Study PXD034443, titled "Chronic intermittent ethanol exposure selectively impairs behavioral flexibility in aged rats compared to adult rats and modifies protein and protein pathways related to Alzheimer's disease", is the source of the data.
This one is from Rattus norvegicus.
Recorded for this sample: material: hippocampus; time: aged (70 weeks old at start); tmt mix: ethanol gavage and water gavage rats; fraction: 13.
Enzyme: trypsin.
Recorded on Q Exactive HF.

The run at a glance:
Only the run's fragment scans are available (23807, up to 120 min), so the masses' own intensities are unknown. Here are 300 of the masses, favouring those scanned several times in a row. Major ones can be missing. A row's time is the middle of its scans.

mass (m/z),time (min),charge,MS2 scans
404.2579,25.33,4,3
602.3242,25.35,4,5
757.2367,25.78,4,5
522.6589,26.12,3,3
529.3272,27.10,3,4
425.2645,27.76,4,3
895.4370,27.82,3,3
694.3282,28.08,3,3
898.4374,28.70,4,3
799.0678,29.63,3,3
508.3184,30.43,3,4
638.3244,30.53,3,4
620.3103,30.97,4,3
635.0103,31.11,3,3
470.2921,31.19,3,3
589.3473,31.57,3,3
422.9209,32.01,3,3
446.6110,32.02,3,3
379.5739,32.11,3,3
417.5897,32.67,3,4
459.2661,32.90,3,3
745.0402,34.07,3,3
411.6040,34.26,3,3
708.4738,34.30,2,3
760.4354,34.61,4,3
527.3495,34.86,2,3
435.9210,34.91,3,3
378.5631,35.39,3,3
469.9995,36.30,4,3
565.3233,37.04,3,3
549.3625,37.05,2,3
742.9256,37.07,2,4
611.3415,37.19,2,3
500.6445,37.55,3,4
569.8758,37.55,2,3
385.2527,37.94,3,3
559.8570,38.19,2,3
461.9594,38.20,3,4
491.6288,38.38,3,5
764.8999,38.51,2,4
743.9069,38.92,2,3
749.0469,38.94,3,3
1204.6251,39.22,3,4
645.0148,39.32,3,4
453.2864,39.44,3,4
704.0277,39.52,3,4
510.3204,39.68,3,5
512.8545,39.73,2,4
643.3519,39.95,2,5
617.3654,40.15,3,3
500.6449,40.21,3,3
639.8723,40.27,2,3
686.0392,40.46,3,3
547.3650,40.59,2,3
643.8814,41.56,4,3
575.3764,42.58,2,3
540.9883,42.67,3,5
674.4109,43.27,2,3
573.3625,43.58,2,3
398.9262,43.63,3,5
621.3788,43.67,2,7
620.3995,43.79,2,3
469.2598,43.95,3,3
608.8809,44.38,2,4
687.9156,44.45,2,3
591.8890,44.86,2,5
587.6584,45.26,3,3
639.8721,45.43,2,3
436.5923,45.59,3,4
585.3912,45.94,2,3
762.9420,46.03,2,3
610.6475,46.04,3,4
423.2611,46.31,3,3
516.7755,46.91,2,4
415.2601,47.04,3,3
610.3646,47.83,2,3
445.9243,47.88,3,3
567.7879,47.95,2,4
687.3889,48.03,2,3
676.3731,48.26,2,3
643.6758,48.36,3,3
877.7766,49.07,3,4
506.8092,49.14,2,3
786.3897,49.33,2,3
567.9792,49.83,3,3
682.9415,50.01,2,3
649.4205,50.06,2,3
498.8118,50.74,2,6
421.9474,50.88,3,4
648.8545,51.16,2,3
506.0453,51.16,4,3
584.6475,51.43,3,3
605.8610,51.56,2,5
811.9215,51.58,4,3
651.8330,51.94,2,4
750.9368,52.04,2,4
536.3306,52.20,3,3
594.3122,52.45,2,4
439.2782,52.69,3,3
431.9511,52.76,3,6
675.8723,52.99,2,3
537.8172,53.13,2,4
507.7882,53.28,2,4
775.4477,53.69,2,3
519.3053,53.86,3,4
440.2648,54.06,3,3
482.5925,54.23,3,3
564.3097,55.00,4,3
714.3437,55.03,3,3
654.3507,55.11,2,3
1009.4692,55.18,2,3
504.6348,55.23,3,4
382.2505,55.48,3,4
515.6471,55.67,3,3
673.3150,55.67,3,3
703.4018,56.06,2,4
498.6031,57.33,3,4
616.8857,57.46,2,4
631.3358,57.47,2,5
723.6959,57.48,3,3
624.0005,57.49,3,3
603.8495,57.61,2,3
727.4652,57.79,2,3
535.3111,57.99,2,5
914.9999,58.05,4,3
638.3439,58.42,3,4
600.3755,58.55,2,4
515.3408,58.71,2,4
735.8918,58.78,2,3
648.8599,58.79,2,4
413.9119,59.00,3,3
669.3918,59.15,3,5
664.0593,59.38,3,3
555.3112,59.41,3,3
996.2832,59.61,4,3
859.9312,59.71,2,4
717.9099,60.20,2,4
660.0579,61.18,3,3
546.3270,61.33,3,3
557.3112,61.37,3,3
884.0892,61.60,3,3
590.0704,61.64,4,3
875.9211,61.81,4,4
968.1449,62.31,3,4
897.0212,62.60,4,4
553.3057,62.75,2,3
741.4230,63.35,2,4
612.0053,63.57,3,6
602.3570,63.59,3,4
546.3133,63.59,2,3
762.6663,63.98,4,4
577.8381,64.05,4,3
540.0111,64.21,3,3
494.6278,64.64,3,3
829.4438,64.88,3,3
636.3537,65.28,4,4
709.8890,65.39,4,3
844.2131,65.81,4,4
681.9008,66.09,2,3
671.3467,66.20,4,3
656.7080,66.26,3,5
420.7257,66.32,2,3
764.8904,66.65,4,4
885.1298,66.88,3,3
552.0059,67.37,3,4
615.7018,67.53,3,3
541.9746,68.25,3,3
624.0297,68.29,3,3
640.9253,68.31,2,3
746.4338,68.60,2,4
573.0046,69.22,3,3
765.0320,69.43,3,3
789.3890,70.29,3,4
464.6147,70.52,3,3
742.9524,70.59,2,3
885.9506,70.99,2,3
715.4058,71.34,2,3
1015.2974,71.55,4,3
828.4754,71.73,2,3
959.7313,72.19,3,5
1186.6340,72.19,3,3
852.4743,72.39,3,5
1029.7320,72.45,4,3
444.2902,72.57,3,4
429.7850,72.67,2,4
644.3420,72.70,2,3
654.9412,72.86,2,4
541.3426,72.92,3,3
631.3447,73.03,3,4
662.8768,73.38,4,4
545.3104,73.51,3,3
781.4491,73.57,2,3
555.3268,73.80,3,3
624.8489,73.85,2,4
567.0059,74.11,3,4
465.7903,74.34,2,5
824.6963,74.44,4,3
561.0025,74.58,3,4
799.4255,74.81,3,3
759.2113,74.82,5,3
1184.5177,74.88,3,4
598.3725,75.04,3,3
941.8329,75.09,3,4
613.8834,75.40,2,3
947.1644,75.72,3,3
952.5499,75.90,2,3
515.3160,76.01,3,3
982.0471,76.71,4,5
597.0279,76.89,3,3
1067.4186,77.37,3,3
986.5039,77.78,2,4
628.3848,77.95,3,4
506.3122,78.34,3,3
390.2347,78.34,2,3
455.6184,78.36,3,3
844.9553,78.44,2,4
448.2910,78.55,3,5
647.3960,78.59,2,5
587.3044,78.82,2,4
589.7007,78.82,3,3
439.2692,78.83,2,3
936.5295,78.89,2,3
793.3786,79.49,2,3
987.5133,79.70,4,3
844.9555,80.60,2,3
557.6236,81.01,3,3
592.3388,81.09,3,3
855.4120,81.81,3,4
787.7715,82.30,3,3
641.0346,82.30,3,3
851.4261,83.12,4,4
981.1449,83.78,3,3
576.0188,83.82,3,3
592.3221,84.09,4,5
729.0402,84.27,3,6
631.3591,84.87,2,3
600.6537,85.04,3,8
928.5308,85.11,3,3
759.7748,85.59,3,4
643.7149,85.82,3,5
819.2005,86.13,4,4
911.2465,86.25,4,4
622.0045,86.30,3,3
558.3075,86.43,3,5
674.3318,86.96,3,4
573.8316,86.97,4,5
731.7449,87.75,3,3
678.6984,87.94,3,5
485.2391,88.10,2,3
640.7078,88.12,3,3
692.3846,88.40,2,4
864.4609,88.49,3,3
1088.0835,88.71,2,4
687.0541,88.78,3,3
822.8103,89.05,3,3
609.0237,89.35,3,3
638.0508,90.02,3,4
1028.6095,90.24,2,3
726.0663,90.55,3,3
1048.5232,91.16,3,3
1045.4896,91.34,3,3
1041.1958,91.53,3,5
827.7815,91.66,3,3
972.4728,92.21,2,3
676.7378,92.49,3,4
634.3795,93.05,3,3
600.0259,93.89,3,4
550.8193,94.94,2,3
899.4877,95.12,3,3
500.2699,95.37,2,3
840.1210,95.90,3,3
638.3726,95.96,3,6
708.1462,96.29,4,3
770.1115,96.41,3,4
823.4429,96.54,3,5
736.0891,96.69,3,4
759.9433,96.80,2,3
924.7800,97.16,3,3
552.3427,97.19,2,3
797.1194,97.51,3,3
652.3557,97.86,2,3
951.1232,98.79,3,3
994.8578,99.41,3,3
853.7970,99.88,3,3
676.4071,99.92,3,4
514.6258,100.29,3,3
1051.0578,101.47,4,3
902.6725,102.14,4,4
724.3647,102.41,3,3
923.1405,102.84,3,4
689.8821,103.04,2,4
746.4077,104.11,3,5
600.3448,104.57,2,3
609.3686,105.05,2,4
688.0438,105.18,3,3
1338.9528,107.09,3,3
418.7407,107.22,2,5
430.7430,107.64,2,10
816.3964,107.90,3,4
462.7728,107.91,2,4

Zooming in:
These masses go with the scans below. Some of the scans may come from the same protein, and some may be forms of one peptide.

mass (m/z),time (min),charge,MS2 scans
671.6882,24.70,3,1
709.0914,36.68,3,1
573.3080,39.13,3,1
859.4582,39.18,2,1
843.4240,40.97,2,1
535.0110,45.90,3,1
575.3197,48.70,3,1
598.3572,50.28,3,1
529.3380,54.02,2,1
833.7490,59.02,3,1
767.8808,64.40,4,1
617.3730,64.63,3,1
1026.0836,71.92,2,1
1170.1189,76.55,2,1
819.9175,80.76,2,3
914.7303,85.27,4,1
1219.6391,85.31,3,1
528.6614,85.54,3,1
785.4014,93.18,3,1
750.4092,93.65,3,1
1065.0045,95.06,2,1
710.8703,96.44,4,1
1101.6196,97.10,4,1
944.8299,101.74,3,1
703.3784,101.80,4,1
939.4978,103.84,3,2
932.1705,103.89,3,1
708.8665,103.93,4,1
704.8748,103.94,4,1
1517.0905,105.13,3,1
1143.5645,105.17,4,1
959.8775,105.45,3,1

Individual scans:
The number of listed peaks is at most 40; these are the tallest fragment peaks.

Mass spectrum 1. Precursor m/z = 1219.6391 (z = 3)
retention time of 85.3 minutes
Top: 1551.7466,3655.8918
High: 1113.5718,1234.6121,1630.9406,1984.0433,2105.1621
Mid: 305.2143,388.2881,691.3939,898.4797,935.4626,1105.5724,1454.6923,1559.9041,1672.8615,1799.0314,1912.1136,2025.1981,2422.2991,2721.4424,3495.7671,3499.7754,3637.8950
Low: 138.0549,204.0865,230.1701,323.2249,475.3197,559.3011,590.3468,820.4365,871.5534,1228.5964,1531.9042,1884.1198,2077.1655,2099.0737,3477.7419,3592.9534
Identified fragments:
559.3011: y_5
898.4797: y_8 +PLE
1113.5718: y_10 +SQ
1228.5964: y_11 +D
1454.6923: y_13 +PE
1551.7466: y_14 +P
1984.0433: y_15 +K[TMTpro]
2099.0737: y_16 +D
2422.2991: y_19 +PII
2721.4424: y_22 +GLE
475.3197: b_2 +[TMTpro]-GL
691.3939: b_4 +TD
820.4365: b_5 +E
935.4626: b_6 +D
1105.5724: b_8 +GL
1234.6121: b_9 +E
1672.8615: b_13
2105.1621: b_14 +K[TMTpro]
2077.1655: a_14
3655.8918: p
871.5534: int. PIIDK[TMTpro]
305.2143: intact tag
Peptide: [TMTpro]-GLTDEDGLEPIIDK[TMTpro]PPEDSQPLEMVGPR isolated at M+1
How sure: confident, 98%
Protein: Inter-alpha-trypsin inhibitor heavy chain H1 (Itih1, B2RYM3)

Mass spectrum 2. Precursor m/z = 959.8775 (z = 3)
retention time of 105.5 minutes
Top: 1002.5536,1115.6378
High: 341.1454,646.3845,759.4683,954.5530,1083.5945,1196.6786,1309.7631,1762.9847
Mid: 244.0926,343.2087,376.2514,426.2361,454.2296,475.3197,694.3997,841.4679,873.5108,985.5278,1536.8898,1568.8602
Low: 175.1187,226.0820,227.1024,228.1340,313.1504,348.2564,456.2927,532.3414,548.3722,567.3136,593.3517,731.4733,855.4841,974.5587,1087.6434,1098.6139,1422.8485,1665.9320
Identified fragments:
175.1187: y_1 +R
343.2087: y_3 +PA
456.2927: y_4 +I
593.3517: y_5 +H
694.3997: y_6 +T
841.4679: y_7 +F
954.5530: y_8 +L
1083.5945: y_9 +E
1196.6786: y_10 +L
1309.7631: y_11 +L
1422.8485: y_12 +I
1536.8898: y_13 +N
1665.9320: y_14 +E
1762.9847: y_15 +P
376.2514: b_1 +[TMTpro]-A
475.3197: b_2 +V
532.3414: b_3 +G
646.3845: b_4 +N
759.4683: b_5 +I
873.5108: b_6 +N
1002.5536: b_7 +E
1115.6378: b_8 +L
1568.8602: b_12
985.5278: b_7-NH3
1098.6139: b_8-NH3
348.2564: a_1
731.4733: a_5
974.5587: a_7
1087.6434: a_8
226.0820: int. NE-H2O
227.1024: int. PE
228.1340: int. NI
244.0926: int. NE
341.1454: int. PEN
454.2296: int. NELP
567.3136: int. PENIL
Peptide: [TMTpro]-AVGNINELPENILLELFTHIPAR
How sure: confident, 99%
Protein: F-box protein 44 (Fbxo44, D4A6R1)

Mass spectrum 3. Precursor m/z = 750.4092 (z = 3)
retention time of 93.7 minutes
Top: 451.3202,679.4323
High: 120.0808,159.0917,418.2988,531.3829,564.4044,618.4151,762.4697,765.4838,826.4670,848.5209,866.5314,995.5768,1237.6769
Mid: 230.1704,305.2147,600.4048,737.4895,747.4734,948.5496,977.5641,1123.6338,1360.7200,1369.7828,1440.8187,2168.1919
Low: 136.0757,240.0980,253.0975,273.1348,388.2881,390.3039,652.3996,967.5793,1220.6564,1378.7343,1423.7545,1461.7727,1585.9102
Identified fragments:
451.3202: y_1 +K[TMTpro]
564.4044: y_2 +L
679.4323: y_3 +D
826.4670: y_4 +M[Oxidation]
418.2988: b_1 +[TMTpro]-L
531.3829: b_2 +L
618.4151: b_3 +S
765.4838: b_4 +F
866.5314: b_5 +T
995.5768: b_6 +E
1123.6338: b_7 +Q
1237.6769: b_8 +N
1423.7545: b_9 +W
762.4697: y_4-CH4SO
948.5496: y_5-CH4SO
600.4048: b_3-H2O
747.4734: b_4-H2O
848.5209: b_5-H2O
977.5641: b_6-H2O
1220.6564: b_8-NH3
390.3039: a_1
737.4895: a_4
967.5793: a_6
120.0808: F immonium
159.0917: W immonium
305.2147: intact tag
Peptide: [TMTpro]-LLSFTEQNWM[Oxidation]DLK[TMTpro]
How sure: confident, 99%
Protein: Sushi domain containing 2 (Susd2, A0A0G2K0Q8)

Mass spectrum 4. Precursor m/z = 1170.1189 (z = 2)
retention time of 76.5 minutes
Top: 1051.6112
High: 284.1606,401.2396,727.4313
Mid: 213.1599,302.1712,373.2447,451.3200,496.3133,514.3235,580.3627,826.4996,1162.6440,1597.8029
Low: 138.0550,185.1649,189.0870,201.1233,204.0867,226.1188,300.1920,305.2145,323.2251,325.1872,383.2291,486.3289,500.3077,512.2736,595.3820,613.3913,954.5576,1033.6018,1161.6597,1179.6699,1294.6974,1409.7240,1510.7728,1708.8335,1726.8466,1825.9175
Identified fragments:
451.3200: y_1 +K[TMTpro]
580.3627: y_2 +E
727.4313: y_3 +F
826.4996: y_4 +V
954.5576: y_5 +Q
1051.6112: y_6 +P
1179.6699: y_7 +Q
1294.6974: y_8 +D
1409.7240: y_9 +D
1510.7728: y_10 +T
1597.8029: y_11 +S
1726.8466: y_12 +E
1825.9175: y_13 +V
189.0870: b_2 +TS
302.1712: b_3 +L
401.2396: b_4 +V
514.3235: b_5 +I
613.3913: b_6 +V
1033.6018: y_6-H2O
1161.6597: y_7-H2O
1162.6440: y_7-NH3
1708.8335: y_12-H2O
284.1606: b_3-H2O
383.2291: b_4-H2O
496.3133: b_5-H2O
595.3820: b_6-H2O
373.2447: a_4
486.3289: a_5
185.1649: int. LV-CO
201.1233: int. SL
213.1599: int. LV
226.1188: int. QP
300.1920: int. SLV
325.1872: int. PQV
305.2145: intact tag
Peptide: TSLVIVESTDDQPQVFEK[TMTpro]
How sure: confident, 99%
Protein: Ankyrin 2 (Ank2, A0A0G2KAS9)

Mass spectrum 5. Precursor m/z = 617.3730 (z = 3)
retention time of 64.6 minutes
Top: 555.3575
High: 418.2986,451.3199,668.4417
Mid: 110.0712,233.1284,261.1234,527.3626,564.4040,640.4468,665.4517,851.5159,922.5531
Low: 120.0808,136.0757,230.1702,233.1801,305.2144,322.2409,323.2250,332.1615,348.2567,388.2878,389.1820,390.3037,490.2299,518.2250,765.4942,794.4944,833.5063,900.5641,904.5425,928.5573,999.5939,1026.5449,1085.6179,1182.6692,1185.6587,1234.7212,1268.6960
Identified fragments:
451.3199: y_1 +K[TMTpro]
564.4040: y_2 +L
665.4517: y_3 +T
794.4944: y_4 +E
851.5159: y_5 +G
922.5531: y_6 +A
1085.6179: y_7 +Y
1182.6692: y_8 +P
418.2986: b_1 +[TMTpro]-L
555.3575: b_2 +H
668.4417: b_3 +I
765.4942: b_4 +P
928.5573: b_5 +Y
999.5939: b_6 +A
1185.6587: b_8 +GE
833.5063: y_5-H2O
904.5425: y_6-H2O
1268.6960: b_9-H2O
390.3037: a_1
527.3626: a_2
640.4468: a_3
900.5641: a_5
233.1284: int. PY-CO
261.1234: int. PY
332.1615: int. PYA
389.1820: int. PYAG
518.2250: int. PYAGE
110.0712: H immonium
136.0757: Y immonium
305.2144: intact tag
Peptide: [TMTpro]-LHIPYAGETLK[TMTpro]
How sure: confident, 99%
Protein: BRISC and BRCA1-A complex member 2 (Babam2, Q6P7Q1)

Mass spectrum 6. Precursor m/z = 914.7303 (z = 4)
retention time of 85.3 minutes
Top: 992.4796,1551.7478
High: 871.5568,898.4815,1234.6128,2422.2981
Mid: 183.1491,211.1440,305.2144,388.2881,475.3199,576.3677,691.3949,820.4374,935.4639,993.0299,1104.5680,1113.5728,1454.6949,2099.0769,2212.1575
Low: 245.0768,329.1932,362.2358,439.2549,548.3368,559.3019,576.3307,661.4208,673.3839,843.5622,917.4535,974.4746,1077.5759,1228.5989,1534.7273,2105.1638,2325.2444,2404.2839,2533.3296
Identified fragments:
329.1932: y_3 +GPR
559.3019: y_5 +MV
898.4815: y_8 +PLE
1113.5728: y_10 +SQ
1228.5989: y_11 +D
1454.6949: y_13 +PE
1551.7478: y_14 +P
2099.0769: y_16 +DK[TMTpro]
2212.1575: y_17 +I
2325.2444: y_18 +I
2422.2981: y_19 +P
362.2358: b_1 +[TMTpro]-G
475.3199: b_2 +L
576.3677: b_3 +T
691.3949: b_4 +D
820.4374: b_5 +E
935.4639: b_6 +D
992.4796: b_7 +G
1234.6128: b_9 +LE
2105.1638: b_14
1534.7273: y_14-NH3
2404.2839: y_19-H2O
2533.3296: y_20-H2O
673.3839: b_4-H2O
917.4535: b_6-H2O
974.4746: b_7-H2O
183.1491: int. PI-CO
211.1440: int. PI
245.0768: int. DE
439.2549: int. PIID
548.3368: int. DK[TMTpro]
661.4208: int. IDK[TMTpro]
871.5568: int. PIIDK[TMTpro]
305.2144: intact tag
Peptide: [TMTpro]-GLTDEDGLEPIIDK[TMTpro]PPEDSQPLEMVGPR
How sure: confident, 99%
Protein: Inter-alpha-trypsin inhibitor heavy chain H1 (Itih1, B2RYM3)

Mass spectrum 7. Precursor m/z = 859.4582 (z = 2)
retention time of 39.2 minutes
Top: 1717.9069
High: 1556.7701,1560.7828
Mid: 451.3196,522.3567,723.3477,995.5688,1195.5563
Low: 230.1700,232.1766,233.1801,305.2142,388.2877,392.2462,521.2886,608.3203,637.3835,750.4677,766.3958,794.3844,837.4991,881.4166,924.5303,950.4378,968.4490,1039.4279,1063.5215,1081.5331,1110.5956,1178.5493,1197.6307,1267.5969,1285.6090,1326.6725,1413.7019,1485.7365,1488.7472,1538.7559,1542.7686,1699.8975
Identified fragments:
451.3196: y_1 +K[TMTpro]
522.3567: y_2 +A
637.3835: y_3 +D
750.4677: y_4 +L
837.4991: y_5 +S
924.5303: y_6 +S
995.5688: y_7 +A
1110.5956: y_8 +D
1197.6307: y_9 +S
1326.6725: y_10 +E
392.2462: b_1 +[TMTpro]-S
521.2886: b_2 +E
608.3203: b_3 +S
723.3477: b_4 +D
794.3844: b_5 +A
881.4166: b_6 +S
968.4490: b_7 +S
1081.5331: b_8 +L
1267.5969: b_10 +DA
950.4378: b_7-H2O
1063.5215: b_8-H2O
1178.5493: b_9-H2O
1717.9069: p
305.2142: intact tag
Peptide: [TMTpro]-SESDASSLDAK[TMTpro]
How sure: confident, 99%
Protein: Ankyrin 2 (Ank2, A0A0G2KAS9)

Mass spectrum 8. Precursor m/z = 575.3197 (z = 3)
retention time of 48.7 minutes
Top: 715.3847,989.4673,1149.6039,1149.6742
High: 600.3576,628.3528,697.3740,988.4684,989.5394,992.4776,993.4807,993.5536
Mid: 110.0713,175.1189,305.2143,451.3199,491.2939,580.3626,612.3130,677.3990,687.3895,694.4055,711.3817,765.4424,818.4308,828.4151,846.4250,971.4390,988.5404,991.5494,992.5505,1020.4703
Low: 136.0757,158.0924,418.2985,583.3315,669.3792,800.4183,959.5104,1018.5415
Identified fragments:
451.3199: y_1 +K[TMTpro]
580.3626: y_2 +E
694.4055: y_3 +N
765.4424: y_4 +A
491.2939: b_1 +[TMTpro]-W
628.3528: b_2 +H
715.3847: b_3 +S
846.4250: b_4 +M
959.5104: b_5 +L
991.5494: y_6-H2O
697.3740: b_3-H2O
828.4151: b_4-H2O
600.3576: a_2
687.3895: a_3
818.4308: a_4
110.0713: H immonium
305.2143: intact tag
Peptide: [TMTpro]-WHSMLANEK[TMTpro]
How sure: confident, 99%
Protein: SPRY domain-containing protein 4 (Spryd4, Q4FZT8)

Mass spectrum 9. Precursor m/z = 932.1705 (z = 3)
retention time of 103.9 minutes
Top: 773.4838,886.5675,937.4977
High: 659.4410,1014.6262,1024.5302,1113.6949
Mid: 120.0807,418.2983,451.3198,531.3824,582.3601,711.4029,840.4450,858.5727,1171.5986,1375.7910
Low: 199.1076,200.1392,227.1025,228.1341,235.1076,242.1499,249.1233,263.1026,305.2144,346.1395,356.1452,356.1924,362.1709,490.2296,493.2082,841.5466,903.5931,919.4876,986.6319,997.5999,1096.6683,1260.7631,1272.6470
Identified fragments:
451.3198: y_1 +K[TMTpro]
582.3601: y_2 +M
711.4029: y_3 +E
840.4450: y_4 +E
937.4977: y_5 +P
1024.5302: y_6 +S
1171.5986: y_7 +F
1272.6470: y_8 +T
418.2983: b_1 +[TMTpro]-I
531.3824: b_2 +L
659.4410: b_3 +Q
773.4838: b_4 +N
886.5675: b_5 +I
1014.6262: b_6 +Q
1113.6949: b_7 +V
1260.7631: b_8 +F
1375.7910: b_9 +D
919.4876: y_5-H2O
997.5999: b_6-NH3
1096.6683: b_7-NH3
858.5727: a_5
986.6319: a_6
199.1076: int. PE-CO
200.1392: int. NI-CO
227.1025: int. PE
228.1341: int. NI
235.1076: int. FS
242.1499: int. LQ
249.1233: int. FT
263.1026: int. FD
356.1452: int. PEE
356.1924: int. LQN
362.1709: int. VFD
490.2296: int. QVFD
120.0807: F immonium
305.2144: intact tag
Peptide: [TMTpro]-ILQNIQVFDFTFSPEEMK[TMTpro]
How sure: confident, 99%
Protein: Aldo-keto reductase family 1 member A1 (Akr1a1, P51635)

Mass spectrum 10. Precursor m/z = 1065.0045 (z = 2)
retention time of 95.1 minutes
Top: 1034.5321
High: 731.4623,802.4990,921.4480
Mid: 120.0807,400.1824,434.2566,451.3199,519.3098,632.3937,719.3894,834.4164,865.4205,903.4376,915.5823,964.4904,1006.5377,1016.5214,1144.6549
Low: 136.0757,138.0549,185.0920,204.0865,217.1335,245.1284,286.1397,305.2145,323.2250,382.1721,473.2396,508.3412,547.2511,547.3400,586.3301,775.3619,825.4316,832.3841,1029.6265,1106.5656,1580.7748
Identified fragments:
434.2566: b_1 +[TMTpro]-E
547.3400: b_2 +L
719.3894: b_4 +GD
834.4164: b_5 +D
921.4480: b_6 +S
1034.5321: b_7 +L
1580.7748: b_12
903.4376: b_6-H2O
1016.5214: b_7-H2O
1006.5377: a_7
185.0920: int. PS
286.1397: int. LGD
400.1824: int. PSSQ
547.2511: int. PSSQF
120.0807: F immonium
305.2145: intact tag
Peptide: [TMTpro]-ELGDDSLPSSQFLDGMN
How sure: probable, 90%
Protein: Ankyrin 2 (Ank2, A0A0G2KAS9)

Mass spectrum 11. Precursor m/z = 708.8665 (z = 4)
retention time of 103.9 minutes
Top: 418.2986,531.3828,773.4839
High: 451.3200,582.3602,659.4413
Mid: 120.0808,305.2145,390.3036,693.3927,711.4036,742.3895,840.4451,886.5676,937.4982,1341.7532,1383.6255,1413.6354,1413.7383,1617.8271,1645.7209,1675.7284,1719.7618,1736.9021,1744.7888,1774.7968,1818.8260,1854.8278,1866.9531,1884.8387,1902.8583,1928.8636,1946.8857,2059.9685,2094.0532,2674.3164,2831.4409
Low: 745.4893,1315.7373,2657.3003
Compared with scan 9, this peptide measures about 37.95 Da heavier. Shared peaks include that scan's b_3, b_4, b_5, y_1, y_2, y_3, y_4 and y_5. Moved by the same mass: scan 9's b_9 to 1413.7383.
Identified fragments:
451.3200: y_1 +K[TMTpro]
582.3602: y_2 +M
711.4036: y_3 +E
840.4451: y_4 +E
937.4982: y_5 +P
1719.7618: y_11
1818.8260: y_12 +V
1946.8857: y_13 +Q
2059.9685: y_14 +I
418.2986: b_1 +[TMTpro]-I
531.3828: b_2 +L
659.4413: b_3 +Q
773.4839: b_4 +N
886.5676: b_5 +I
1413.7383: b_9
693.3927: y_3-H2O
1928.8636: y_13-H2O
390.3036: a_1
745.4893: a_4
120.0808: F immonium
305.2145: intact tag
Peptide: [TMTpro]-ILQNIQVFDFTFSPEEMK[TMTpro] plus a calcium ion in place of two protons (+37.947 Da), site not determined
How sure: probable, 90%
Protein: Aldo-keto reductase family 1 member A1 (Akr1a1, P51635)

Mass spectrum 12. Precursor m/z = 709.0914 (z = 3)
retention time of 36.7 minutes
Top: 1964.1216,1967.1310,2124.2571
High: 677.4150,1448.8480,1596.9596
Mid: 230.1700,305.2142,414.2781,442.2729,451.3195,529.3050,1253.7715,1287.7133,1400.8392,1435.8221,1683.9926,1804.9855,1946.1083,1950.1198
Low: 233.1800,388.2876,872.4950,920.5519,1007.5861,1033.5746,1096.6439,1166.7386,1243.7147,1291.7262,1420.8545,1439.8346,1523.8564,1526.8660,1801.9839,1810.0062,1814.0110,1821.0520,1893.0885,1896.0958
Identified fragments:
451.3195: y_1 +K[TMTpro]
677.4150: y_3 +PE
1166.7386: y_5 +GK[TMTpro]
1253.7715: y_6 +S
1400.8392: y_7 +F
1596.9596: y_9 +PV
1683.9926: y_10 +S
442.2729: b_1 +[TMTpro]-H
529.3050: b_2 +S
872.4950: b_5 +PVF
1448.8480: b_8 +SGK[TMTpro]
414.2781: a_1
1420.8545: a_8
920.5519: int. PVFSGK[TMTpro]
305.2142: intact tag
Peptide: [TMTpro]-HSPVFSGK[TMTpro]PEK[TMTpro]
How sure: confident, 99%
Protein: Ankyrin 2 (Ank2, A0A0G2KAS9)

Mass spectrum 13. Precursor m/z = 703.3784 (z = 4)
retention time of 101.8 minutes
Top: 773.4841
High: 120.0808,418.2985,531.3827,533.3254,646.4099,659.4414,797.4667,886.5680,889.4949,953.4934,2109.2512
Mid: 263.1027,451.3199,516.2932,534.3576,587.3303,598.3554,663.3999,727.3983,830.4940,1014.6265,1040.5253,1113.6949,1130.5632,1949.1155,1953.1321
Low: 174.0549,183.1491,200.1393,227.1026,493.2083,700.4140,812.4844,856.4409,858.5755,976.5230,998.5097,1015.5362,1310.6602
Against scan 9, this peptide measures about 15.99 Da heavier. Recurring here: scan 9's b_1, b_2, b_3, b_4, b_5, b_6, b_7 and y_1. Moved by the same mass: scan 9's y_2 to 598.3554, y_3 to 727.3983, y_4 to 856.4409, y_5 to 953.4934, y_6 to 1040.5253.
Identified fragments:
451.3199: y_1 +K[TMTpro]
598.3554: y_2 +M[Oxidation]
727.3983: y_3 +E
856.4409: y_4 +E
953.4934: y_5 +P
1040.5253: y_6 +S
418.2985: b_1 +[TMTpro]-I
531.3827: b_2 +L
659.4414: b_3 +Q
773.4841: b_4 +N
886.5680: b_5 +I
1014.6265: b_6 +Q
1113.6949: b_7 +V
534.3576: y_2-CH4SO
663.3999: y_3-CH4SO
889.4949: y_5-CH4SO
976.5230: y_6-CH4SO
858.5755: a_5
227.1026: int. PE
263.1027: int. FD
120.0808: F immonium
Peptide: [TMTpro]-ILQNIQVFDFTFSPEEM[Oxidation]K[TMTpro]
How sure: confident, 99%
Protein: Aldo-keto reductase family 1 member A1 (Akr1a1, P51635)

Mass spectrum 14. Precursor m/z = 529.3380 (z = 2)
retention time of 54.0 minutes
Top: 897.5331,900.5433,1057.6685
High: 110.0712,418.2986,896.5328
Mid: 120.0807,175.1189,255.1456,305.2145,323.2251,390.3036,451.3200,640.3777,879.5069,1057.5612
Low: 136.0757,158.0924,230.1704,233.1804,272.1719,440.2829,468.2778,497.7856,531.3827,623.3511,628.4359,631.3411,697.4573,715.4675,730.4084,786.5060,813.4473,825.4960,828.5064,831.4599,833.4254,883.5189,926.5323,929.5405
Identified fragments:
175.1189: y_1 +R
272.1719: y_2 +P
640.3777: y_6
418.2986: b_1 +[TMTpro]-L
628.4359: b_3 +PI
715.4675: b_4 +S
786.5060: b_5 +A
158.0924: y_1-NH3
255.1456: y_2-NH3
623.3511: y_6-NH3
697.4573: b_4-H2O
390.3036: a_1
1057.6685: p
305.2145: intact tag
Peptide: [TMTpro]-LPISAPR
How sure: confident, 98%
Protein: Transformer 2 alpha (Tra2a, A0A8J8Y9E0)

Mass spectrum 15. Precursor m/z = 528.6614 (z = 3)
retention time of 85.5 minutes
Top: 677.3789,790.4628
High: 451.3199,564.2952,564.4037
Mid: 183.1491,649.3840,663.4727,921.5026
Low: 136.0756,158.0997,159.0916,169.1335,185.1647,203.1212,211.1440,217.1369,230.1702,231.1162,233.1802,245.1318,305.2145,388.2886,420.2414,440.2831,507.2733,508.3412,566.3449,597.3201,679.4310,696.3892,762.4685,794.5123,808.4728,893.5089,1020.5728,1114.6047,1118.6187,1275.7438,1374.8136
Identified fragments:
451.3199: y_1 +K[TMTpro]
564.4037: y_2 +L
663.4727: y_3 +V
794.5123: y_4 +M
420.2414: b_1 +[TMTpro]-D
507.2733: b_2 +S
564.2952: b_3 +G
677.3789: b_4 +I
790.4628: b_5 +L
921.5026: b_6 +M
1020.5728: b_7 +V
649.3840: a_4
762.4685: a_5
893.5089: a_6
203.1212: int. MV-CO
217.1369: int. LM-CO
231.1162: int. MV
245.1318: int. LM
305.2145: intact tag
Peptide: [TMTpro]-DSGILMVLK[TMTpro]
How sure: confident, 99%
Protein: C-x(9)-C motif containing 1 (Cmc1, D3ZTN2)

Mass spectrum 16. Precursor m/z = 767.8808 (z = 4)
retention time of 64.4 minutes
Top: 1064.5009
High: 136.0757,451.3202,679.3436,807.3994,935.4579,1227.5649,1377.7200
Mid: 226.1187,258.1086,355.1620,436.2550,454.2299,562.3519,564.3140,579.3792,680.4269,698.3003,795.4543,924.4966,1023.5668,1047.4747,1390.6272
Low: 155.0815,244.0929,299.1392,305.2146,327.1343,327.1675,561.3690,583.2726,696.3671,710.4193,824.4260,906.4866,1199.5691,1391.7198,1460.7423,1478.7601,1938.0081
Identified fragments:
451.3202: y_1 +K[TMTpro]
579.3792: y_2 +Q
680.4269: y_3 +T
795.4543: y_4 +D
924.4966: y_5 +E
1023.5668: y_6 +V
1377.7200: y_10
1478.7601: y_11 +T
436.2550: b_1 +[TMTpro]-M
564.3140: b_2 +Q
679.3436: b_3 +D
807.3994: b_4 +Q
935.4579: b_5 +Q
1064.5009: b_6 +E
1227.5649: b_7 +Y
1390.6272: b_8 +Y
561.3690: y_2-H2O
562.3519: y_2-NH3
906.4866: y_5-H2O
1047.4747: b_6-NH3
1199.5691: a_7
155.0815: int. PG
226.1187: int. PGA
244.0929: int. QD
258.1086: int. QE
299.1392: int. YY-CO
327.1343: int. YY
327.1675: int. TPGA
355.1620: int. PGAE
454.2299: int. PGAEV
583.2726: int. PGAEVE
136.0757: Y immonium
305.2146: intact tag
Peptide: [TMTpro]-MQDQQEYYVTTPGAEVEDTQK[TMTpro]
How sure: confident, 99%
Protein: Ankyrin 2 (Ank2, A0A0G2KAS9)

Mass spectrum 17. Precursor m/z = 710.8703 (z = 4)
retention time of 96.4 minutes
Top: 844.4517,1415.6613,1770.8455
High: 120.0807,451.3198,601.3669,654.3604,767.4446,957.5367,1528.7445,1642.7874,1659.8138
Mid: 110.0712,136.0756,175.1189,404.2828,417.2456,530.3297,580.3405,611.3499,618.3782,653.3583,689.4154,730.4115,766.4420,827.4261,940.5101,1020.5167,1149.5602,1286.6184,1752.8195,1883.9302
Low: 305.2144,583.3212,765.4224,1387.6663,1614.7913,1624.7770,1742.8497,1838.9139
Identified fragments:
175.1189: y_1 +R
417.2456: y_3 +LE
530.3297: y_4 +L
601.3669: y_5 +A
730.4115: y_6 +E
844.4517: y_7 +N
957.5367: y_8 +L
404.2828: b_1 +[TMTpro]-V
618.3782: b_3 +VD
689.4154: b_4 +A
1020.5167: b_7 +SED
1149.5602: b_8 +E
1286.6184: b_9 +H
1415.6613: b_10 +E
1528.7445: b_11 +L
1642.7874: b_12 +N
1770.8455: b_13 +Q
1883.9302: b_14 +L
827.4261: y_7-NH3
940.5101: y_8-NH3
1624.7770: b_12-H2O
1387.6663: a_10
1614.7913: a_12
1742.8497: a_13
110.0712: H immonium
305.2144: intact tag
Peptide: [TMTpro]-VVDASEDEHELNQLLNEALLER
How sure: confident, 99%
Protein: Adenylate cyclase type 3 (Adcy3, P21932)

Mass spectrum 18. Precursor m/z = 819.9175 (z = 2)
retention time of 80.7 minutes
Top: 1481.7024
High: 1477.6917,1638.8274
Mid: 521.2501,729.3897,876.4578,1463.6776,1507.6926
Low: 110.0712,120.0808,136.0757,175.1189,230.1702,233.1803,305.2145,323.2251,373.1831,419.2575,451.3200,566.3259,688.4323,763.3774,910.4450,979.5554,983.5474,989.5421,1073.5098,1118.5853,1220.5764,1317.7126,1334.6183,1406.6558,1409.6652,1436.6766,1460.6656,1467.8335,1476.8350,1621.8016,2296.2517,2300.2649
Identified fragments:
175.1189: y_1 +R
521.2501: y_4 +MNT
763.3774: y_6 +LE
910.4450: y_7 +F
1073.5098: y_8 +Y
1220.5764: y_9 +F
419.2575: b_1 +[TMTpro]-N
566.3259: b_2 +F
729.3897: b_3 +Y
876.4578: b_4 +F
989.5421: b_5 +L
1118.5853: b_6 +E
373.1831: y_3-NH3
1638.8274: p
120.0808: F immonium
136.0757: Y immonium
305.2145: intact tag
Peptide: [TMTpro]-NFYFLEMNTR
How sure: confident, 99%
Protein: Propionyl-CoA carboxylase alpha chain, mitochondrial (Pcca, P14882)

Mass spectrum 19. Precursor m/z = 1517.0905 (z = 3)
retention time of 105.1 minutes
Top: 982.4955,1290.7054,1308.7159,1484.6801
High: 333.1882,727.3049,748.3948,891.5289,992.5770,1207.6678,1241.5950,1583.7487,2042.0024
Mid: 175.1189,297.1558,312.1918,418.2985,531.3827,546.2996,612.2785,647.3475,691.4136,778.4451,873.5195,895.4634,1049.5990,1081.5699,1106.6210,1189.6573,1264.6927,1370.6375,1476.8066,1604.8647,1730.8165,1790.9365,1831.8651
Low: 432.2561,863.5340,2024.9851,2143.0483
Identified fragments:
175.1189: y_1 +R
333.1882: y_3 +SA
432.2561: y_4 +V
546.2996: y_5 +N
647.3475: y_6 +T
748.3948: y_7 +T
895.4634: y_8 +F
982.4955: y_9 +S
1081.5699: y_10 +V
1241.5950: y_11 +C[Carbamidomethyl]
1370.6375: y_12 +E
1484.6801: y_13 +N
1583.7487: y_14 +V
1730.8165: y_15 +F
1831.8651: y_16 +T
2042.0024: y_18 +PL
2143.0483: y_19 +T
418.2985: b_1 +[TMTpro]-L
531.3827: b_2 +L
691.4136: b_3 +C[Carbamidomethyl]
778.4451: b_4 +S
891.5289: b_5 +I
992.5770: b_6 +T
1049.5990: b_7 +G
1106.6210: b_8 +G
1207.6678: b_9 +T
1308.7159: b_10 +T
1476.8066: b_12 +PA
1604.8647: b_13 +Q
1790.9365: b_14 +W
2024.9851: y_18-NH3
873.5195: b_5-H2O
1189.6573: b_9-H2O
1290.7054: b_10-H2O
863.5340: a_5
297.1558: int. PAQ
312.1918: int. TPL
612.2785: int. PAQWE
727.3049: int. PAQWED
Peptide: [TMTpro]-LLC[Carbamidomethyl]SITGGTTPAQWEDITGTTPLTFVNEC[Carbamidomethyl]VSFTTNVSAR
How sure: confident, 99%
Protein: Ankyrin 2 (Ank2, A0A0G2KAS9)

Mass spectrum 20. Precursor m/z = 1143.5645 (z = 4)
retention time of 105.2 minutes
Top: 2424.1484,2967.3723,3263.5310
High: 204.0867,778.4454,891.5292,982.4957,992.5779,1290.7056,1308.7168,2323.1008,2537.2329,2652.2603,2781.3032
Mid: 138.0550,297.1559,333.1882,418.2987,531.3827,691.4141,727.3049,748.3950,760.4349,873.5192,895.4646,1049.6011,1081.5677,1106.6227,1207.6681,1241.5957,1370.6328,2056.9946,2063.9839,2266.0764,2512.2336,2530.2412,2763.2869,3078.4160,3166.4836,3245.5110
Identified fragments: none
Peptide: unidentified

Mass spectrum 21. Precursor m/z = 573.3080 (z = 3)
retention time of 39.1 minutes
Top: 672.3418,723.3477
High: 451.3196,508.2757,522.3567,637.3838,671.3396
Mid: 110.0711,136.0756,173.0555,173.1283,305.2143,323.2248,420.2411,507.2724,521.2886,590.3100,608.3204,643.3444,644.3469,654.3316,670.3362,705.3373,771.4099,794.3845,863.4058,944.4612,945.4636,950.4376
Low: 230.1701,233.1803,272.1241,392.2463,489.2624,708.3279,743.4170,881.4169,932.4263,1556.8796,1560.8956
Same neutral mass as scan 7, at another charge and at about the same time. Recurring here: scan 7's b_2, b_3, b_4, b_5, b_6, y_1, y_2 and y_3.
Identified fragments:
451.3196: y_1 +K[TMTpro]
522.3567: y_2 +A
637.3838: y_3 +D
392.2463: b_1 +[TMTpro]-S
521.2886: b_2 +E
608.3204: b_3 +S
723.3477: b_4 +D
794.3845: b_5 +A
881.4169: b_6 +S
590.3100: b_3-H2O
705.3373: b_4-H2O
863.4058: b_6-H2O
950.4376: b_7-H2O
305.2143: intact tag
Peptide: [TMTpro]-SESDASSLDAK[TMTpro]
How sure: confident, 99%
Protein: Ankyrin 2 (Ank2, A0A0G2KAS9)

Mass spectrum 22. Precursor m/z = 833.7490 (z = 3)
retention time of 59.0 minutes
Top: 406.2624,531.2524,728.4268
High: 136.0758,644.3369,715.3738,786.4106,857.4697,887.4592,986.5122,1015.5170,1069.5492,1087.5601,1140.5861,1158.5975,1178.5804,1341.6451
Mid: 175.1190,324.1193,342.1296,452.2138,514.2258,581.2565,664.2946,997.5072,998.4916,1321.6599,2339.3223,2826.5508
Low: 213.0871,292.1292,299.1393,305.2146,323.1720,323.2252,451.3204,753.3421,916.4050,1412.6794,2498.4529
Identified fragments:
175.1190: y_1 +R
531.2524: y_5
644.3369: y_6 +L
715.3738: y_7 +A
786.4106: y_8 +A
887.4592: y_9 +T
1015.5170: y_10 +Q
1178.5804: y_11 +Y
1341.6451: y_12 +Y
1412.6794: y_13 +A
406.2624: b_1 +[TMTpro]-T
728.4268: b_4 +PPQ
857.4697: b_5 +E
986.5122: b_6 +E
1087.5601: b_7 +T
1158.5975: b_8 +A
1321.6599: b_9 +Y
514.2258: y_5-NH3
997.5072: y_10-H2O
998.4916: y_10-NH3
1069.5492: b_7-H2O
1140.5861: b_8-H2O
292.1292: int. YQ
323.1720: int. PPQ
452.2138: int. PPQE
581.2565: int. PPQEE
136.0758: Y immonium
305.2146: intact tag
Peptide: [TMTpro]-TPPQEETAYYQTAALPGSDR
How sure: confident, 99%
Protein: Ubiquitin carboxyl-terminal hydrolase 25 (Usp25, A0A8I5ZPF8)

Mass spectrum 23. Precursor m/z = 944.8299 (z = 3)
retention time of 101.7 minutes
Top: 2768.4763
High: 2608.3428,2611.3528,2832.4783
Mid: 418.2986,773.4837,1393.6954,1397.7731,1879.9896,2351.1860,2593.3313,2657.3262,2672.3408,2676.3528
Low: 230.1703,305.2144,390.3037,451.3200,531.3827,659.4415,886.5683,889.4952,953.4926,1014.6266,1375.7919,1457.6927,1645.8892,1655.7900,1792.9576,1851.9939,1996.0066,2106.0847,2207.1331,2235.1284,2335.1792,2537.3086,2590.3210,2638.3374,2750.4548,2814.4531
Against scan 13, the neutral mass is about 21.98 Da heavier. The peaks in common include scan 13's b_1, b_2, b_3, b_4, b_5, b_6, y_1 and y_5.
Identified fragments:
451.3200: y_1 +K[TMTpro]
953.4926: y_5
418.2986: b_1 +[TMTpro]-I
531.3827: b_2 +L
659.4415: b_3 +Q
773.4837: b_4 +N
886.5683: b_5 +I
1014.6266: b_6 +Q
1397.7731: b_9 +VFD[Cation:Na]
1645.8892: b_11 +FT
1792.9576: b_12 +F
1879.9896: b_13 +S
2106.0847: b_15 +PE
2235.1284: b_16 +E
889.4952: y_5-CH4SO
1655.7900: y_11-CH4SO
1996.0066: y_14-CH4SO
2351.1860: y_17-CH4SO
390.3037: a_1
1851.9939: a_13
2207.1331: a_16
2832.4783: p
305.2144: intact tag
Peptide: [TMTpro]-ILQNIQVFDFTFSPEEM[Oxidation]K[TMTpro] + a sodium ion in place of a proton (+21.982 Da) (site open)
How sure: probable, 90%
Protein: Aldo-keto reductase family 1 member A1 (Akr1a1, P51635)

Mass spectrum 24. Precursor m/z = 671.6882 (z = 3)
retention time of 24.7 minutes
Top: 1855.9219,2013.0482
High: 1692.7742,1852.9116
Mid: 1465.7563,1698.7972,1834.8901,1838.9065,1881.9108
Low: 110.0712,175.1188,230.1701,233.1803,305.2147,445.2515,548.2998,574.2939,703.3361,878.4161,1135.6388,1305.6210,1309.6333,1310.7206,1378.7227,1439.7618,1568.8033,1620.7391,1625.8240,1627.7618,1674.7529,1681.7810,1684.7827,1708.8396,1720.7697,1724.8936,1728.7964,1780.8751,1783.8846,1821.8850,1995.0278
Identified fragments:
175.1188: y_1 +R
445.2515: y_4 +GVN
574.2939: y_5 +E
703.3361: y_6 +E
1135.6388: y_7 +K[TMTpro]
1378.7227: y_10 +GGE
1465.7563: y_11 +S
548.2998: b_3 +[TMTpro]-GAD
878.4161: b_7
1310.7206: b_8 +K[TMTpro]
1439.7618: b_9 +E
1568.8033: b_10 +E
1625.8240: b_11 +G
1724.8936: b_12 +V
2013.0482: p
305.2147: intact tag
Peptide: [TMTpro]-GADSGGEK[TMTpro]EEGVNR
How sure: confident, 99%
Protein: Similar to RIKEN cDNA 2610029G23 (Predicted), isoform CRA_a (Pbdc1, A6IV25)

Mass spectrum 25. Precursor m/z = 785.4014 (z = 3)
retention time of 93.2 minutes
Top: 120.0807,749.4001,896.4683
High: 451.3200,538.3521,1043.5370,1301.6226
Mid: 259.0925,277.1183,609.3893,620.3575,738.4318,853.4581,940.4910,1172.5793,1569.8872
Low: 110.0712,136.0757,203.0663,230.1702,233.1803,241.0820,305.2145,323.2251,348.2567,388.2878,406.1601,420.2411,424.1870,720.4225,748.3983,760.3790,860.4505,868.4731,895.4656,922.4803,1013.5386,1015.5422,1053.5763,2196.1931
Identified fragments:
451.3200: y_1 +K[TMTpro]
538.3521: y_2 +S
609.3893: y_3 +A
738.4318: y_4 +E
853.4581: y_5 +D
940.4910: y_6 +S
1053.5763: y_7 +I
420.2411: b_1 +[TMTpro]-N[Deamidated]
620.3575: b_3 +SI
749.4001: b_4 +E
896.4683: b_5 +F
1043.5370: b_6 +F
1172.5793: b_7 +E
1301.6226: b_8 +E
720.4225: y_4-H2O
922.4803: y_6-H2O
868.4731: a_5
1015.5422: a_6
203.0663: int. SD
241.0820: int. EE-H2O
259.0925: int. EE
277.1183: int. EF
406.1601: int. FEE
424.1870: int. EFF
120.0807: F immonium
305.2145: intact tag
Peptide: [TMTpro]-N[Deamidated]SIEFFEEISDEASK[TMTpro]
How sure: confident, 99%
Protein: Ankyrin 2 (Ank2, A0A0G2KAS9)

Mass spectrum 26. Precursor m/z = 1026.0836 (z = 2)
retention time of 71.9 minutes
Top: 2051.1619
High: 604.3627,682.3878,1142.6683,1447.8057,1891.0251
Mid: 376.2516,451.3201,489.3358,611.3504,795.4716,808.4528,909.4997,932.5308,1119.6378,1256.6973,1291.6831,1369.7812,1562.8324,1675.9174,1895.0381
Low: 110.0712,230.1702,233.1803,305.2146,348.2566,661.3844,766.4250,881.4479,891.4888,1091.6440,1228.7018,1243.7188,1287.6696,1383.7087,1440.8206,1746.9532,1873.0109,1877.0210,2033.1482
Identified fragments:
451.3201: y_1 +K[TMTpro]
611.3504: y_2 +C[Carbamidomethyl]
682.3878: y_3 +A
795.4716: y_4 +I
932.5308: y_5 +H
1142.6683: y_7 +PL
1243.7188: y_8 +T
1447.8057: y_10 +GF
1562.8324: y_11 +N[Deamidated]
1675.9174: y_12 +L
376.2516: b_1 +[TMTpro]-A
489.3358: b_2 +L
604.3627: b_3 +N[Deamidated]
661.3844: b_4 +G
808.4528: b_5 +F
909.4997: b_6 +T
1119.6378: b_8 +PL
1256.6973: b_9 +H
1369.7812: b_10 +I
1440.8206: b_11 +A
891.4888: b_6-H2O
348.2566: a_1
1091.6440: a_8
1228.7018: a_9
2051.1619: p
110.0712: H immonium
305.2146: intact tag
Peptide: [TMTpro]-ALN[Deamidated]GFTPLHIAC[Carbamidomethyl]K[TMTpro]
How sure: confident, 99%
Protein: Ankyrin 2 (Ank2, A0A0G2KAS9)

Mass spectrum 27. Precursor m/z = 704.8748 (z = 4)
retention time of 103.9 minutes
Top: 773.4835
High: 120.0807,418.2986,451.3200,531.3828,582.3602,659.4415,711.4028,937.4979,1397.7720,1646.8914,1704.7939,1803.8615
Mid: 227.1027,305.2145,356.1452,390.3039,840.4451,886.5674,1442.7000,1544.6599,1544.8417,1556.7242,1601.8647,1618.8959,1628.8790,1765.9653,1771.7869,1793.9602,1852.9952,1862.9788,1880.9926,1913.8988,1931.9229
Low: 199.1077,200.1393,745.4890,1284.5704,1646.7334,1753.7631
Against scan 23, the neutral mass is about 16.00 Da lighter. Recurring here: scan 23's b_1, b_2, b_3, b_4, b_5, b_9 and y_1. Shifted by that mass: scan 23's y_5 to 937.4979.
Identified fragments:
451.3200: y_1 +K[TMTpro]
582.3602: y_2 +M
711.4028: y_3 +E
840.4451: y_4 +E
937.4979: y_5 +P
1556.7242: y_10
418.2986: b_1 +[TMTpro]-I
531.3828: b_2 +L
659.4415: b_3 +Q
773.4835: b_4 +N
886.5674: b_5 +I
1397.7720: b_9
1544.8417: b_10 +F
1913.8988: y_13-NH3
390.3039: a_1
745.4890: a_4
199.1077: int. PE-CO
227.1027: int. PE
356.1452: int. PEE
120.0807: F immonium
305.2145: intact tag
Peptide: [TMTpro]-ILQNIQVFDFTFSPEEMK[TMTpro] with a sodium ion in place of a proton (+21.982 Da) (unlocalised)
How sure: probable, 90%
Protein: Aldo-keto reductase family 1 member A1 (Akr1a1, P51635)

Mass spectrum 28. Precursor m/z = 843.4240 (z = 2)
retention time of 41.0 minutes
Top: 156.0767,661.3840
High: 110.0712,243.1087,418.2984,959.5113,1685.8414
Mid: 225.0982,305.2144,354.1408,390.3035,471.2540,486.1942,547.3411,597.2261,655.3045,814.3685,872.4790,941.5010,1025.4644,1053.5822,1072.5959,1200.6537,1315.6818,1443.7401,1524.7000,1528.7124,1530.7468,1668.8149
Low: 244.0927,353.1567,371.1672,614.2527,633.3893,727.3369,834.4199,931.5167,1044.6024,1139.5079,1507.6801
Identified fragments:
156.0767: y_1 +H
243.1087: y_2 +S
371.1672: y_3 +Q
486.1942: y_4 +D
614.2527: y_5 +Q
727.3369: y_6 +L
814.3685: y_7 +S
1025.4644: y_9 +PN
1139.5079: y_10 +N
418.2984: b_1 +[TMTpro]-I
547.3411: b_2 +E
661.3840: b_3 +N
872.4790: b_5 +PN
959.5113: b_6 +S
1072.5959: b_7 +L
1200.6537: b_8 +Q
1315.6818: b_9 +D
1443.7401: b_10 +Q
225.0982: y_2-H2O
353.1567: y_3-H2O
354.1408: y_3-NH3
597.2261: y_5-NH3
941.5010: b_6-H2O
390.3035: a_1
633.3893: a_3
931.5167: a_6
1044.6024: a_7
834.4199: p-H2O^2
1685.8414: p
244.0927: int. EN
655.3045: int. PNSLQD
110.0712: H immonium
305.2144: intact tag
Peptide: [TMTpro]-IENPNSLQDQSH
How sure: confident, 99%
Protein: Ankyrin 2 (Ank2, A0A0G2KAS9)

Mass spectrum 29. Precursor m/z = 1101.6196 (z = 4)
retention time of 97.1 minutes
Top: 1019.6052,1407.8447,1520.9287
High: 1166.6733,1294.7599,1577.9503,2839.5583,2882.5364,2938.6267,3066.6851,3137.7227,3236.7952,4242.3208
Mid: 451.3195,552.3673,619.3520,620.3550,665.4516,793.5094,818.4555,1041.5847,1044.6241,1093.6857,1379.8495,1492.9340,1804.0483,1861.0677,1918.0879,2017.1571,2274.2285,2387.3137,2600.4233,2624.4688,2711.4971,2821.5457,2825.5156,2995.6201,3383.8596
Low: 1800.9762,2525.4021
Identified fragments: none
Peptide: no confident match

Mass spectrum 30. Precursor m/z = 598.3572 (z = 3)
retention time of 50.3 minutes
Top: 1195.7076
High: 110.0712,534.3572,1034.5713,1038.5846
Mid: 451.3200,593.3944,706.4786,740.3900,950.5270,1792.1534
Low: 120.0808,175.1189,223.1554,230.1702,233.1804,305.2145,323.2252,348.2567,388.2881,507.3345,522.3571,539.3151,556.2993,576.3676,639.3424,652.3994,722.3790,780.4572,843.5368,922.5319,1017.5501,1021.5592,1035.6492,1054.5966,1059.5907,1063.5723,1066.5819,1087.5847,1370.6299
Identified fragments:
451.3200: y_1 +K[TMTpro]
522.3571: y_2 +A
593.3944: y_3 +A
706.4786: y_4 +I
843.5368: y_5 +H
639.3424: b_3 +[TMTpro]-NGY
740.3900: b_4 +T
950.5270: b_6 +PL
1087.5847: b_7 +H
576.3676: y_3-NH3
722.3790: b_4-H2O
922.5319: a_6
1059.5907: a_7
110.0712: H immonium
305.2145: intact tag
Peptide: [TMTpro]-NGYTPLHIAAK[TMTpro]
How sure: confident, 99%
Protein: Ankyrin 2 (Ank2, A0A0G2KAS9)

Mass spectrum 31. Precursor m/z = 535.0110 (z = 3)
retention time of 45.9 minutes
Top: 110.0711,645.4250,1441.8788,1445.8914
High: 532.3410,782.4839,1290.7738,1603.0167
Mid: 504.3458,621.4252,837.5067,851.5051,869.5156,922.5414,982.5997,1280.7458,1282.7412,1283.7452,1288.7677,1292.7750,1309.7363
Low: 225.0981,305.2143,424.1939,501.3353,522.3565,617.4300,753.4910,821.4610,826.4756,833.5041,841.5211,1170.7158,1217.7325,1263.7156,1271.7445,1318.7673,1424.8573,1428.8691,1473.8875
Identified fragments:
522.3565: y_2 +AK[TMTpro]
621.4252: y_3 +V
833.5041: y_5 +PD
501.3353: b_2 +[TMTpro]-PV
982.5997: b_6
504.3458: y_2-H2O
753.4910: b_4-NH3
1603.0167: p
305.2143: intact tag
Peptide: [TMTpro]-PVIRPDVAK[TMTpro]
How sure: likely, 75%
Not ruled out: another sequence or form (unlikely, 25%)
Protein: Propionyl-CoA carboxylase alpha chain, mitochondrial (Pcca, P14882), if the peptide is right

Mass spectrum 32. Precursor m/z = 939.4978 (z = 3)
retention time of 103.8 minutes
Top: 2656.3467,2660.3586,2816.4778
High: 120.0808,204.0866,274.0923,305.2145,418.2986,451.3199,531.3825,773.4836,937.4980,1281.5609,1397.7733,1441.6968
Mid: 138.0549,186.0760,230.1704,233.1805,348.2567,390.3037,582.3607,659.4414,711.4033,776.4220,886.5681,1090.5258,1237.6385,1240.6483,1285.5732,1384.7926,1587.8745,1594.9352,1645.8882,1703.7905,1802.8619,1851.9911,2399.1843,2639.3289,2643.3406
The same neutral mass as scan 27, in a different charge state and at about the same time. Recurring here: that scan's b_3, b_4, b_5, b_9, y_1, y_2, y_3 and y_5.
Identified fragments:
451.3199: y_1 +K[TMTpro]
582.3607: y_2 +M
711.4033: y_3 +E
937.4980: y_5 +PE
1703.7905: y_11
1802.8619: y_12 +V
2399.1843: y_17
418.2986: b_1 +[TMTpro]-I
531.3825: b_2 +L
659.4414: b_3 +Q
773.4836: b_4 +N
886.5681: b_5 +I
1397.7733: b_9
1645.8882: b_11 +FT
390.3037: a_1
2816.4778: p
120.0808: F immonium
305.2145: intact tag
Peptide: [TMTpro]-ILQNIQVFDFTFSPEEMK[TMTpro] and a sodium ion in place of a proton (+21.982 Da), position not fixed by the fragments
How sure: probable, 90%
Protein: Aldo-keto reductase family 1 member A1 (Akr1a1, P51635)

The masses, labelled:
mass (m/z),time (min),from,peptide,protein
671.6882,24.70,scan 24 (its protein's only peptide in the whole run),[TMTpro]-GADSGGEK[TMTpro]EEGVNR,Pbdc1 (rests on one peptide)
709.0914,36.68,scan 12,[TMTpro]-HSPVFSGK[TMTpro]PEK[TMTpro],Ank2
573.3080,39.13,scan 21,[TMTpro]-SESDASSLDAK[TMTpro],Ank2
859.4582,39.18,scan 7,[TMTpro]-SESDASSLDAK[TMTpro],Ank2
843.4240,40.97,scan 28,[TMTpro]-IENPNSLQDQSH,Ank2
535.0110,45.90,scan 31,[TMTpro]-PVIRPDVAK[TMTpro] (uncertain),"Pcca, if the peptide is right"
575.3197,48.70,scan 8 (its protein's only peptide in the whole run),[TMTpro]-WHSMLANEK[TMTpro],Spryd4 (rests on one peptide)
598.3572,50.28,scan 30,[TMTpro]-NGYTPLHIAAK[TMTpro],Ank2
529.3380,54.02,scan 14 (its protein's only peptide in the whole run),[TMTpro]-LPISAPR,Tra2a (rests on one peptide)
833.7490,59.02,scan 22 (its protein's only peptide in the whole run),[TMTpro]-TPPQEETAYYQTAALPGSDR,Usp25 (rests on one peptide)
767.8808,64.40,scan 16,[TMTpro]-MQDQQEYYVTTPGAEVEDTQK[TMTpro],Ank2
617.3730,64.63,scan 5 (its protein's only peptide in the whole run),[TMTpro]-LHIPYAGETLK[TMTpro],Babam2 (rests on one peptide)
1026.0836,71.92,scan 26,[TMTpro]-ALN[Deamidated]GFTPLHIAC[Carbamidomethyl]K[TMTpro],Ank2
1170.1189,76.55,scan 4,TSLVIVESTDDQPQVFEK[TMTpro],Ank2
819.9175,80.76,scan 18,[TMTpro]-NFYFLEMNTR,Pcca
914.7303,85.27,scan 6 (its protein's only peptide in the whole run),[TMTpro]-GLTDEDGLEPIIDK[TMTpro]PPEDSQPLEMVGPR,Itih1 (rests on one peptide)
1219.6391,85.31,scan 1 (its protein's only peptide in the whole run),[TMTpro]-GLTDEDGLEPIIDK[TMTpro]PPEDSQPLEMVGPR isolated at M+1,Itih1 (rests on one peptide)
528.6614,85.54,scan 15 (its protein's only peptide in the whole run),[TMTpro]-DSGILMVLK[TMTpro],Cmc1 (rests on one peptide)
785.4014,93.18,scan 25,[TMTpro]-N[Deamidated]SIEFFEEISDEASK[TMTpro],Ank2
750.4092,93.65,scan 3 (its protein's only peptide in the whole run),[TMTpro]-LLSFTEQNWM[Oxidation]DLK[TMTpro],Susd2 (rests on one peptide)
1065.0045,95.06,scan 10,[TMTpro]-ELGDDSLPSSQFLDGMN,Ank2
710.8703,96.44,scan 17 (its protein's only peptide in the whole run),[TMTpro]-VVDASEDEHELNQLLNEALLER,Adcy3 (rests on one peptide)
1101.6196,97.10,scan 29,unassigned,-
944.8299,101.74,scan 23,"[TMTpro]-ILQNIQVFDFTFSPEEM[Oxidation]K[TMTpro] plus a sodium ion in place of a proton (+21.982 Da), site not determined",Akr1a1
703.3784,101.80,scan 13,[TMTpro]-ILQNIQVFDFTFSPEEM[Oxidation]K[TMTpro],Akr1a1
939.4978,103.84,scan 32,[TMTpro]-ILQNIQVFDFTFSPEEMK[TMTpro] + a sodium ion in place of a proton (+21.982 Da) (site open),Akr1a1
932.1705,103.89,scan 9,[TMTpro]-ILQNIQVFDFTFSPEEMK[TMTpro],Akr1a1
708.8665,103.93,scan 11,[TMTpro]-ILQNIQVFDFTFSPEEMK[TMTpro] with a calcium ion in place of two protons (+37.947 Da); the site is not settled,Akr1a1
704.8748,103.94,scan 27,"[TMTpro]-ILQNIQVFDFTFSPEEMK[TMTpro], carrying a sodium ion in place of a proton (+21.982 Da) at an undetermined site",Akr1a1
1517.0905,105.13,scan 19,[TMTpro]-LLC[Carbamidomethyl]SITGGTTPAQWEDITGTTPLTFVNEC[Carbamidomethyl]VSFTTNVSAR,Ank2
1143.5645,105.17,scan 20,unassigned,-
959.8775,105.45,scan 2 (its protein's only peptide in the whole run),[TMTpro]-AVGNINELPENILLELFTHIPAR,Fbxo44 (rests on one peptide)

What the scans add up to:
- Scans 4, 7, 10, 12, 16, 19, 21, 25, 26, 28 and 30: 10 peptides of Ankyrin 2 (Ank2, A0A0G2KAS9). These scans cover residues 410-422, 643-653, 884-900, 1275-1313, 1875-1885, 3397-3407, 3480-3494, 3610-3621, 3762-3782 and 3839-3856 of its 4013 residues.